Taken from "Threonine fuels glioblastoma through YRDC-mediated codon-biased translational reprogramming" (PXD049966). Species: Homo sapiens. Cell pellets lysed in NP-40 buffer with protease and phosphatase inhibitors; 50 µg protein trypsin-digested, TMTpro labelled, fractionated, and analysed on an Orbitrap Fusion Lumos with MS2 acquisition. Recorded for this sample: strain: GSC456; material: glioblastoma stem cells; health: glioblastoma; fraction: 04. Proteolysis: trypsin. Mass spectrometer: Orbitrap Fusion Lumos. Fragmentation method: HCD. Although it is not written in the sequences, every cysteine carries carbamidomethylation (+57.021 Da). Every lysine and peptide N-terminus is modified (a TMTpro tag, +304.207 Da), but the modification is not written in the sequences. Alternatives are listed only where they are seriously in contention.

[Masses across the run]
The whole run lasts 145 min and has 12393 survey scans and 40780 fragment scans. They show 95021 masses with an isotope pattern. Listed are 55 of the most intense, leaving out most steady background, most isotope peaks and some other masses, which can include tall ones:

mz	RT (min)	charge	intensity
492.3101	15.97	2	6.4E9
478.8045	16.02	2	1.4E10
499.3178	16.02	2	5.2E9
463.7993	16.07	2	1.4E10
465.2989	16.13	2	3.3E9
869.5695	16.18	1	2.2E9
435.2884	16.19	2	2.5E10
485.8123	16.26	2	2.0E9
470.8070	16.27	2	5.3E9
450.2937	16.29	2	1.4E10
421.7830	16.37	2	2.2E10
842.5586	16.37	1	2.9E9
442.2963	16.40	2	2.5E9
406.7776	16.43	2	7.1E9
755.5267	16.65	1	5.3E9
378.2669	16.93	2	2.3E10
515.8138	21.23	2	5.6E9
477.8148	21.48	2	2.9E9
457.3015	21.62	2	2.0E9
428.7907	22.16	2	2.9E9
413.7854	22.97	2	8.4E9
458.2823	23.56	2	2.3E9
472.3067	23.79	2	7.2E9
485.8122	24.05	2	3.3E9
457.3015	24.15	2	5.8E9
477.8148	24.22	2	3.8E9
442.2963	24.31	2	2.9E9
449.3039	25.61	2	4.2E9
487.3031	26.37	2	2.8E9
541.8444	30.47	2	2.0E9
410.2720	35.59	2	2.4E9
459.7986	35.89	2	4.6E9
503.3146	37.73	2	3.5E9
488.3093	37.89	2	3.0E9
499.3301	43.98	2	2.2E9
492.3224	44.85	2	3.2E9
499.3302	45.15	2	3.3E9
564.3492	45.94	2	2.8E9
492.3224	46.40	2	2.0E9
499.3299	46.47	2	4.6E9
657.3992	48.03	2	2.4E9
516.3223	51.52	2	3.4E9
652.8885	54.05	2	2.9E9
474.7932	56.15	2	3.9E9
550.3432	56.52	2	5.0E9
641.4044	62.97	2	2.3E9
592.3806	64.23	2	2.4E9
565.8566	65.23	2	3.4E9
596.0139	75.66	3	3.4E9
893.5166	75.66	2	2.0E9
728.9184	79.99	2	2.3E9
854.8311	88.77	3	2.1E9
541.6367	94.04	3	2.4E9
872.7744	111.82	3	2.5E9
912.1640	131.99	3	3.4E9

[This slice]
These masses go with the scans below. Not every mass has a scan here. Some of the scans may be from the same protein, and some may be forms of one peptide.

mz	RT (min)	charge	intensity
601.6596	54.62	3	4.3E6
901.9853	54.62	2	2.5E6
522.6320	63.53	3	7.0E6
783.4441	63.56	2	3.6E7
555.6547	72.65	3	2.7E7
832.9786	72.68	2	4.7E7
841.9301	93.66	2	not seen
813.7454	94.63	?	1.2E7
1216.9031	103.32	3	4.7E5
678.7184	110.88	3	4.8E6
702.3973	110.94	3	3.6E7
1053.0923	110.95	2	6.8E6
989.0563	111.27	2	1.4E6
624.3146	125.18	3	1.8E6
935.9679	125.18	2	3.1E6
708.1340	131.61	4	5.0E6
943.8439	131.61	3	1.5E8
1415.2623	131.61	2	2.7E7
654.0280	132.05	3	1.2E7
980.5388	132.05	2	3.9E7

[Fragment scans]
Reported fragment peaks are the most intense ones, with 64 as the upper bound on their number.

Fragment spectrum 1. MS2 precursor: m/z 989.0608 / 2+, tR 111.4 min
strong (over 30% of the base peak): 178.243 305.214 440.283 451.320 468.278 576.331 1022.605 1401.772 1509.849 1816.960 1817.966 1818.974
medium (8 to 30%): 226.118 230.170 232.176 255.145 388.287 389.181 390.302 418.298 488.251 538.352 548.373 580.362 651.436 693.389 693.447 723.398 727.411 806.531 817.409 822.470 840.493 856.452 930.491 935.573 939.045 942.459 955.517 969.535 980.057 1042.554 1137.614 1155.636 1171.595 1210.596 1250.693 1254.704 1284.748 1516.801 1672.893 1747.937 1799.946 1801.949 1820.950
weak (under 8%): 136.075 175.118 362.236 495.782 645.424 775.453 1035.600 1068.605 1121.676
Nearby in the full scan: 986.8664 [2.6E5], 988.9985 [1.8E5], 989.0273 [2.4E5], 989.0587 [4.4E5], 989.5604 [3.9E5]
Best candidate: YPQYVSEILEK 0.99
Assigned peaks: 451.320 -> y1 +K, 580.362 -> y2 +E, 693.447 -> y3 +L, 806.531 -> y4 +I, 935.573 -> y5 +E, 1022.605 -> y6 +S, 1121.676 -> y7 +V, 1284.748 -> y8 +Y, 1509.849 -> y10 +PQ, 468.278 -> b1 +Y, 693.389 -> b3 +PQ, 856.452 -> b4 +Y, 955.517 -> b5 +V, 1042.554 -> b6 +S, 1171.595 -> b7 +E, 440.283 -> a1, 980.057 -> prec-H2O(2+), 389.181 -> int. PQY, 488.251 -> int. PQYV, 136.075 -> immonium Y, 305.214 -> whole tag

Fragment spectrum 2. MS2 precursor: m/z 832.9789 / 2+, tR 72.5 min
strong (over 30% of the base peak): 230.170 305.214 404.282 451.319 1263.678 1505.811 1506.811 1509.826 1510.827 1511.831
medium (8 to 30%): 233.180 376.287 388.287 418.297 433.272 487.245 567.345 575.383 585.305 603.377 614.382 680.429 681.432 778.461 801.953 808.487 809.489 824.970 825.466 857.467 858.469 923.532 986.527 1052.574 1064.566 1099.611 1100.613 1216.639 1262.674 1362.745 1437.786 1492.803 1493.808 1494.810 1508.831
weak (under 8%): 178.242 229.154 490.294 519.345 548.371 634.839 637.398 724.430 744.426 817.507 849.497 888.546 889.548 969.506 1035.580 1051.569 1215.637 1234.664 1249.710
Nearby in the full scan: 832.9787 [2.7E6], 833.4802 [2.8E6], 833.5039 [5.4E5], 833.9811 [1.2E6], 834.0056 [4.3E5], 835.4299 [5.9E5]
Best candidate: VYLQNEYK 0.99
Assigned peaks: 451.319 -> y1 +K, 614.382 -> y2 +Y, 857.467 -> y4 +NE, 404.282 -> b1 +V, 567.345 -> b2 +Y, 680.429 -> b3 +L, 808.487 -> b4 +Q, 1051.569 -> b6 +NE, 376.287 -> a1, 305.214 -> whole tag

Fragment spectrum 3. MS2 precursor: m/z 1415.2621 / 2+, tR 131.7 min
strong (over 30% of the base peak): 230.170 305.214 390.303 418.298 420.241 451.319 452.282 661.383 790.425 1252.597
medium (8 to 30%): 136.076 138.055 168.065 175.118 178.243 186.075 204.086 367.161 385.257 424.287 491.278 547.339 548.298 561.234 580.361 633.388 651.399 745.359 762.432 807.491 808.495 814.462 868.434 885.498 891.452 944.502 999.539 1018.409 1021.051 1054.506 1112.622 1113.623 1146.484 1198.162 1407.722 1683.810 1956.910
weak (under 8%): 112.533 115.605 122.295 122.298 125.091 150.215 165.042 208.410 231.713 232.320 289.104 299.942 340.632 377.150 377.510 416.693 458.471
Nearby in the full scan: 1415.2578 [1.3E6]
Best candidate: DAGIEPGPDTYLALLNAYAEK 0.99
Assigned peaks: 451.319 -> y1 +K, 580.361 -> y2 +E, 651.399 -> y3 +A, 814.462 -> y4 +Y, 885.498 -> y5 +A, 999.539 -> y6 +N, 1112.622 -> y7 +L, 420.241 -> b1 +D, 491.278 -> b2 +A, 548.298 -> b3 +G, 661.383 -> b4 +I, 790.425 -> b5 +E, 944.502 -> b7 +PG, 633.388 -> y3-H2O, 762.432 -> a5, 367.161 -> int. PGPD, 136.076 -> immonium Y, 305.214 -> whole tag

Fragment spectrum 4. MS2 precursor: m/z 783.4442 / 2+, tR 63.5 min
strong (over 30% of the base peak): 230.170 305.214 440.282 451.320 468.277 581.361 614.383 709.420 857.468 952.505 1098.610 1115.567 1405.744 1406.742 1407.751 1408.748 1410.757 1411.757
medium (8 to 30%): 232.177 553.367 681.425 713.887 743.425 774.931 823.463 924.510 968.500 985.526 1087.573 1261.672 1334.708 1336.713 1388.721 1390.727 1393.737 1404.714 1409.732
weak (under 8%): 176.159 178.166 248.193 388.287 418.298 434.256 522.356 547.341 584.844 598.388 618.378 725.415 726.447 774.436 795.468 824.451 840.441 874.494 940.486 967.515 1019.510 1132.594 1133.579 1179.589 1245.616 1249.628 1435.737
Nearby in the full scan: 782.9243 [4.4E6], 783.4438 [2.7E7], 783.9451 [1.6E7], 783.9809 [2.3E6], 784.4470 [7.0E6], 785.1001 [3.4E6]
Relative to scan 2, the neutral mass is about 99.07 Da lighter. The peaks in common include scan 2's y1, y2 and y4. Moved by the same mass: scan 2's b2 to 468.277 (b1 here), b3 to 581.361 (b2 here), b4 to 709.420 (b3 here), b6 to 952.505 (b5 here).
Best candidate: YLQNEYK 0.99
Assigned peaks: 451.320 -> y1 +K, 614.383 -> y2 +Y, 743.425 -> y3 +E, 857.468 -> y4 +N, 985.526 -> y5 +Q, 1098.610 -> y6 +L, 468.277 -> b1 +Y, 581.361 -> b2 +L, 709.420 -> b3 +Q, 823.463 -> b4 +N, 952.505 -> b5 +E, 1115.567 -> b6 +Y, 725.415 -> y3-H2O, 840.441 -> y4-NH3, 967.515 -> y5-H2O, 968.500 -> y5-NH3, 440.282 -> a1, 553.367 -> a2, 681.425 -> a3, 795.468 -> a4, 924.510 -> a5, 1087.573 -> a6, 774.436 -> prec-H2O(2+), 774.931 -> prec-NH3(2+), 305.214 -> whole tag

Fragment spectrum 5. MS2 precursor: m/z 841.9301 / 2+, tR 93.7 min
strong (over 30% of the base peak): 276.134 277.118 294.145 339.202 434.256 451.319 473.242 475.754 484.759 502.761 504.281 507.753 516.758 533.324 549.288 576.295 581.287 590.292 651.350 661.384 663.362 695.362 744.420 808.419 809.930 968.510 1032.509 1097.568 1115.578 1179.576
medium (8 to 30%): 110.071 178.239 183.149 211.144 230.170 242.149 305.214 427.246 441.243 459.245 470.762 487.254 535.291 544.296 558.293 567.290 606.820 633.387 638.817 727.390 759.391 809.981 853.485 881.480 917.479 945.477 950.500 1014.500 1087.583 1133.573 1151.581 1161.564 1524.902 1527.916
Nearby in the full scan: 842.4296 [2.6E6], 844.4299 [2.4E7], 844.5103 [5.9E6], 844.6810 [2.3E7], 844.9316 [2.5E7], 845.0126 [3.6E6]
Best candidate: EVQM[+15.9949]HSFPLQF 0.99
Assigned peaks: 294.145 -> y2 +QF, 504.281 -> y4 +PL, 651.350 -> y5 +F, 434.256 -> b1 +E, 533.324 -> b2 +V, 661.384 -> b3 +Q, 808.419 -> b4 +M[+15.9949], 945.477 -> b5 +H, 473.242 -> b5(2+), 1032.509 -> b6 +S, 516.758 -> b6(2+), 1179.576 -> b7 +F, 590.292 -> b7(2+), 638.817 -> b8(2+) +P, 695.362 -> b9(2+) +L, 759.391 -> b10(2+) +Q, 276.134 -> y2-H2O, 277.118 -> y2-NH3, 487.254 -> y4-NH3, 744.420 -> b4-CH4SO, 881.480 -> b5-CH4SO, 968.510 -> b6-CH4SO, 1014.500 -> b6-H2O, 507.753 -> b6-H2O(2+), 1115.578 -> b7-CH4SO, 1161.564 -> b7-H2O, 581.287 -> b7-H2O(2+), 633.387 -> a3, 917.479 -> a5, 1151.581 -> a7, 809.930 -> prec-CH4SO(2+), 183.149 -> int. PL-CO, 211.144 -> int. PL, 242.149 -> int. LQ, 339.202 -> int. PLQ, 110.071 -> immonium H, 305.214 -> whole tag

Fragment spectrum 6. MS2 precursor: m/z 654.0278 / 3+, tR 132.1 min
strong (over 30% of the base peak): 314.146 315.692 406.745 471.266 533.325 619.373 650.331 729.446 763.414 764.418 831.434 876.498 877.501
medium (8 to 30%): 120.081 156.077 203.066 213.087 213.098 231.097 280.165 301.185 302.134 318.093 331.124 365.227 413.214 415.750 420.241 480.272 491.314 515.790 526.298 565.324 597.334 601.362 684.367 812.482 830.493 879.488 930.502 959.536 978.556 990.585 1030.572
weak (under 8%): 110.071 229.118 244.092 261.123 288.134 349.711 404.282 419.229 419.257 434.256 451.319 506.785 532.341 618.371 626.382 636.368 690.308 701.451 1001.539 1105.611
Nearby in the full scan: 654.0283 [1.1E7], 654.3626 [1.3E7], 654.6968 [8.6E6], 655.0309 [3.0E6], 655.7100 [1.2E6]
Best candidate: DLPVTEAVFSALVTGH 0.99
Assigned peaks: 156.077 -> y1 +H, 213.098 -> y2 +G, 314.146 -> y3 +T, 413.214 -> y4 +V, 526.298 -> y5 +L, 597.334 -> y6 +A, 684.367 -> y7 +S, 831.434 -> y8 +F, 930.502 -> y9 +V, 1001.539 -> y10 +A, 420.241 -> b1 +D, 533.325 -> b2 +L, 729.446 -> b4 +PV, 830.493 -> b5 +T, 959.536 -> b6 +E, 1030.572 -> b7 +A, 812.482 -> b5-H2O, 701.451 -> a4, 302.134 -> int. TEA, 419.229 -> int. FSAL, 110.071 -> immonium H, 120.081 -> immonium F

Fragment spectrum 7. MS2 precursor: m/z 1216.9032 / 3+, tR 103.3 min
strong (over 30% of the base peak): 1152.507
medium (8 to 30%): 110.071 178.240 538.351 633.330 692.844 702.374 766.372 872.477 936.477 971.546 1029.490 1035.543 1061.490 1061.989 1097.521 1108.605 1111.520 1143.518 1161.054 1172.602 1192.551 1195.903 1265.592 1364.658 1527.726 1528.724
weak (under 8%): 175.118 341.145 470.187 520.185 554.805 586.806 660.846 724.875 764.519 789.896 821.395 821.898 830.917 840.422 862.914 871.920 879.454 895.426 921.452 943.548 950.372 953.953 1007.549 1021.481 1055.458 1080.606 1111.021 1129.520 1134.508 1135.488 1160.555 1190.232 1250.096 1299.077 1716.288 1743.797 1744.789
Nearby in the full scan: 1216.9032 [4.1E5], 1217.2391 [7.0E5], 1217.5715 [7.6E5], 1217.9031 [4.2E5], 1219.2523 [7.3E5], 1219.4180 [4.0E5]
Best candidate: GM[+15.9949]QELGVHPDQETYTDYVIPCFDSVNSAR 0.99
Assigned peaks: 175.118 -> y1 +R, 633.330 -> y6, 895.426 -> y8 +FD, 1055.458 -> y9 +C, 1152.507 -> y10 +P, 1265.592 -> y11 +I, 1364.658 -> y12 +V, 1527.726 -> y13 +Y, 1743.797 -> y15 +TD, 766.372 -> b4, 879.454 -> b5 +L, 936.477 -> b6 +G, 1035.543 -> b7 +V, 1172.602 -> b8 +H, 586.806 -> b8(2+), 692.844 -> b10(2+) +PD, 821.395 -> b12(2+) +QE, 871.920 -> b13(2+) +T, 1061.490 -> b16(2+) +YTD, 1192.551 -> b18(2+) +YV, 1134.508 -> y10-H2O, 1135.488 -> y10-NH3, 702.374 -> b4-CH4SO, 872.477 -> b6-CH4SO, 971.546 -> b7-CH4SO, 1108.605 -> b8-CH4SO, 862.914 -> b13-H2O(2+), 1007.549 -> a7, 341.145 -> int. PDQ, 470.187 -> int. PDQE, 520.185 -> int. PCFD, 110.071 -> immonium H, 821.898 -> b12(2+) isotope, 1061.989 -> b16(2+) isotope, 1528.724 -> y13 isotope, 1744.789 -> y15 isotope

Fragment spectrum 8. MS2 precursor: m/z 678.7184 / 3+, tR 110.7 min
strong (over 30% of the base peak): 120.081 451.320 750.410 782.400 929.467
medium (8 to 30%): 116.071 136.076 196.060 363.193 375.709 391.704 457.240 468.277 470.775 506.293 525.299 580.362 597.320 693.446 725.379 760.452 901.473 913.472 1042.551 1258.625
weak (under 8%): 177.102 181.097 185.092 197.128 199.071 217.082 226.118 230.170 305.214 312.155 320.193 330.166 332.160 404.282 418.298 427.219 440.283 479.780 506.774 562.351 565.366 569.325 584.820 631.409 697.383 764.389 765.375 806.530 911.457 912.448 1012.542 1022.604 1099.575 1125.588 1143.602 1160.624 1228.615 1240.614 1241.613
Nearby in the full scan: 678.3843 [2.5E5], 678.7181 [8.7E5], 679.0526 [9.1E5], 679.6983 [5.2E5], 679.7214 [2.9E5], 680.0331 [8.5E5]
Against scan 1, the neutral mass is about 57.03 Da heavier. The peaks in common include that scan's y1, y2, y3, y4 and y6. Shifted by that mass: scan 1's b1 to 525.299 (b2 here), b3 to 750.410 (b4 here), b4 to 913.472 (b5 here), b5 to 1012.542 (b6 here), b6 to 1099.575 (b7 here).
Best candidate: GYPQYVSEILEK 0.98
Assigned peaks: 451.320 -> y1 +K, 580.362 -> y2 +E, 693.446 -> y3 +L, 806.530 -> y4 +I, 1022.604 -> y6 +SE, 525.299 -> b2 +GY, 750.410 -> b4 +PQ, 913.472 -> b5 +Y, 1012.542 -> b6 +V, 1099.575 -> b7 +S, 1228.615 -> b8 +E, 562.351 -> y2-H2O, 312.155 -> int. SEI-H2O, 330.166 -> int. SEI, 136.076 -> immonium Y, 305.214 -> whole tag

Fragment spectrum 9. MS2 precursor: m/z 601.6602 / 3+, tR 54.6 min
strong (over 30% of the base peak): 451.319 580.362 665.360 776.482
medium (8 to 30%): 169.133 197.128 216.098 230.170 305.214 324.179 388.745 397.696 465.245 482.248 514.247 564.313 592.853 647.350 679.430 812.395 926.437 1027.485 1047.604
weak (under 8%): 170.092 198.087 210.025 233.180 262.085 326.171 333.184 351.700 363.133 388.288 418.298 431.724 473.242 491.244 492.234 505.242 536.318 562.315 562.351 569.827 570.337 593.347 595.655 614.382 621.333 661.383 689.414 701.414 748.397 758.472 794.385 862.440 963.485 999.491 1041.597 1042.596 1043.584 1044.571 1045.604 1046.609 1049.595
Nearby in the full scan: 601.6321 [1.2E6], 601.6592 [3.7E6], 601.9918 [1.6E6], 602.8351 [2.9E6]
Best candidate: CVTM[+15.9949]NTPVEK 0.99
Assigned peaks: 451.319 -> y1 +K, 580.362 -> y2 +E, 679.430 -> y3 +V, 776.482 -> y4 +P, 388.745 -> y4(2+), 465.245 -> b1 +C, 564.313 -> b2 +V, 665.360 -> b3 +T, 812.395 -> b4 +M[+15.9949], 926.437 -> b5 +N, 1027.485 -> b6 +T, 562.351 -> y2-H2O, 758.472 -> y4-H2O, 647.350 -> b3-H2O, 748.397 -> b4-CH4SO, 794.385 -> b4-H2O, 862.440 -> b5-CH4SO, 963.485 -> b6-CH4SO, 536.318 -> a2, 999.491 -> a6, 595.655 -> prec-H2O(3+), 169.133 -> int. PV-CO, 197.128 -> int. PV, 198.087 -> int. NT-H2O, 216.098 -> int. NT, 262.085 -> int. M[+15.9949]N, 326.171 -> int. PVE, 363.133 -> int. TM[+15.9949]N, 305.214 -> whole tag

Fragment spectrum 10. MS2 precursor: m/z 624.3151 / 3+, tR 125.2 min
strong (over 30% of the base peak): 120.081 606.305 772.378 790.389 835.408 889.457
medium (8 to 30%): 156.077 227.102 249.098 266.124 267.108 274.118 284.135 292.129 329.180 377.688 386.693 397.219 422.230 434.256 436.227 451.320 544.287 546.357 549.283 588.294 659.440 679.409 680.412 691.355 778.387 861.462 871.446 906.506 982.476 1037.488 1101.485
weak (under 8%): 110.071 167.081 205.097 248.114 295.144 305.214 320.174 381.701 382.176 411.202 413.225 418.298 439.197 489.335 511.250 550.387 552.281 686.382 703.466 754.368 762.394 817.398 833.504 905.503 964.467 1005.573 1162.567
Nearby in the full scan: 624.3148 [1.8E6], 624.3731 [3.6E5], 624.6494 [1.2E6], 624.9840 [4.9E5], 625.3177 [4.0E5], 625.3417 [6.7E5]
Best candidate: EDGPSVFGSFFLQH 0.99
Assigned peaks: 156.077 -> y1 +H, 284.135 -> y2 +Q, 397.219 -> y3 +L, 544.287 -> y4 +F, 691.355 -> y5 +F, 778.387 -> y6 +S, 835.408 -> y7 +G, 982.476 -> y8 +F, 434.256 -> b1 +E, 549.283 -> b2 +D, 606.305 -> b3 +G, 790.389 -> b5 +PS, 889.457 -> b6 +V, 266.124 -> y2-H2O, 267.108 -> y2-NH3, 817.398 -> y7-H2O, 964.467 -> y8-H2O, 588.294 -> b3-H2O, 772.378 -> b5-H2O, 871.446 -> b6-H2O, 1162.567 -> b9-H2O, 762.394 -> a5, 861.462 -> a6, 205.097 -> int. FG, 274.118 -> int. FGS-H2O, 292.129 -> int. FGS, 295.144 -> int. FF, 382.176 -> int. SFF, 439.197 -> int. FGSF, 110.071 -> immonium H, 120.081 -> immonium F, 305.214 -> whole tag

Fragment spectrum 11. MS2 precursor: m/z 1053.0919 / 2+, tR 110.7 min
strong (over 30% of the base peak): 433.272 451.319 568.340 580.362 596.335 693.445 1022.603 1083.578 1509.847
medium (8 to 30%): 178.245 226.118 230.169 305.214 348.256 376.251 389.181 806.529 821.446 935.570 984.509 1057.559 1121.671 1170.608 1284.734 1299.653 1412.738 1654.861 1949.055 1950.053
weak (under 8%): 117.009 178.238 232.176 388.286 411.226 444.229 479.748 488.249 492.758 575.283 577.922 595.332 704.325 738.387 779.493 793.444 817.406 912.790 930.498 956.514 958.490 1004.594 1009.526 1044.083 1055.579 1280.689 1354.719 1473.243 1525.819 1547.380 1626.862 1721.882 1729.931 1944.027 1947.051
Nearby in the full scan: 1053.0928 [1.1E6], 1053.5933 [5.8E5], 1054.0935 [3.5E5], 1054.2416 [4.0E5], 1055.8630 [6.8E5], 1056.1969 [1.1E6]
Against scan 8, the neutral mass is about 71.04 Da heavier. The peaks in common include scan 8's y1, y2, y3, y4 and y6. Shifted by that mass: that scan's b2 to 596.335 (b3 here), b4 to 821.446 (b5 here), b5 to 984.509 (b6 here), b6 to 1083.578 (b7 here), b7 to 1170.608 (b8 here).
Best candidate: AGYPQYVSEILEK 0.99
Assigned peaks: 451.319 -> y1 +K, 580.362 -> y2 +E, 693.445 -> y3 +L, 806.529 -> y4 +I, 935.570 -> y5 +E, 1022.603 -> y6 +S, 1121.671 -> y7 +V, 1284.734 -> y8 +Y, 1509.847 -> y10 +PQ, 1729.931 -> y12 +GY, 376.251 -> b1 +A, 433.272 -> b2 +G, 596.335 -> b3 +Y, 821.446 -> b5 +PQ, 984.509 -> b6 +Y, 1083.578 -> b7 +V, 1170.608 -> b8 +S, 1299.653 -> b9 +E, 1412.738 -> b10 +I, 1525.819 -> b11 +L, 1654.861 -> b12 +E, 1004.594 -> y6-H2O, 348.256 -> a1, 568.340 -> a3, 956.514 -> a6, 1055.579 -> a7, 1626.862 -> a12, 1044.083 -> prec-H2O(2+), 226.118 -> int. PQ, 389.181 -> int. YPQ, 488.249 -> int. PQYV, 575.283 -> int. PQYVS, 704.325 -> int. PQYVSE, 305.214 -> whole tag

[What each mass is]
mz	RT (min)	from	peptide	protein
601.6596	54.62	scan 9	CVTM[+15.9949]NTPVEK	LRPPRC
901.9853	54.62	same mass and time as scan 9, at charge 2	CVTM[+15.9949]NTPVEK	LRPPRC
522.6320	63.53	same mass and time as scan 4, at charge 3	YLQNEYK	LRPPRC
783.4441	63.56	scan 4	YLQNEYK	LRPPRC
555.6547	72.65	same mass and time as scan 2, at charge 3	VYLQNEYK	LRPPRC
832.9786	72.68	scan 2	VYLQNEYK	LRPPRC
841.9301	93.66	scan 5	EVQM[+15.9949]HSFPLQF	LRPPRC
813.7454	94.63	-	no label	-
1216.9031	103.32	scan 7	GM[+15.9949]QELGVHPDQETYTDYVIPCFDSVNSAR	LRPPRC
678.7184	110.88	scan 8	GYPQYVSEILEK	LRPPRC
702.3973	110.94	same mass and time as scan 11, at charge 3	AGYPQYVSEILEK	LRPPRC
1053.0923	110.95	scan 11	AGYPQYVSEILEK	LRPPRC
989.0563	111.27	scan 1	YPQYVSEILEK	LRPPRC
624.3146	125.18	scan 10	EDGPSVFGSFFLQH	LRPPRC
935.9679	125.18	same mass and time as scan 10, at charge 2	EDGPSVFGSFFLQH	LRPPRC
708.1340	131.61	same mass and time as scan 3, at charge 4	DAGIEPGPDTYLALLNAYAEK	LRPPRC
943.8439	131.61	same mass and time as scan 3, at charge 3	DAGIEPGPDTYLALLNAYAEK	LRPPRC
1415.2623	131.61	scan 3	DAGIEPGPDTYLALLNAYAEK	LRPPRC
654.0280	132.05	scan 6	DLPVTEAVFSALVTGH	LRPPRC
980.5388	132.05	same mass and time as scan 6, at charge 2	DLPVTEAVFSALVTGH	LRPPRC

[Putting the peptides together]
- Scans 1, 2, 3, 4, 5, 6, 7, 8, 9, 10 and 11: 11 peptides of Leucine-rich PPR motif-containing protein, mitochondrial (LRPPRC, P42704). These scans cover residues 171-178, 227-242, 260-280, 315-327, 366-389, 399-409 and 464-492 of its 1394 residues.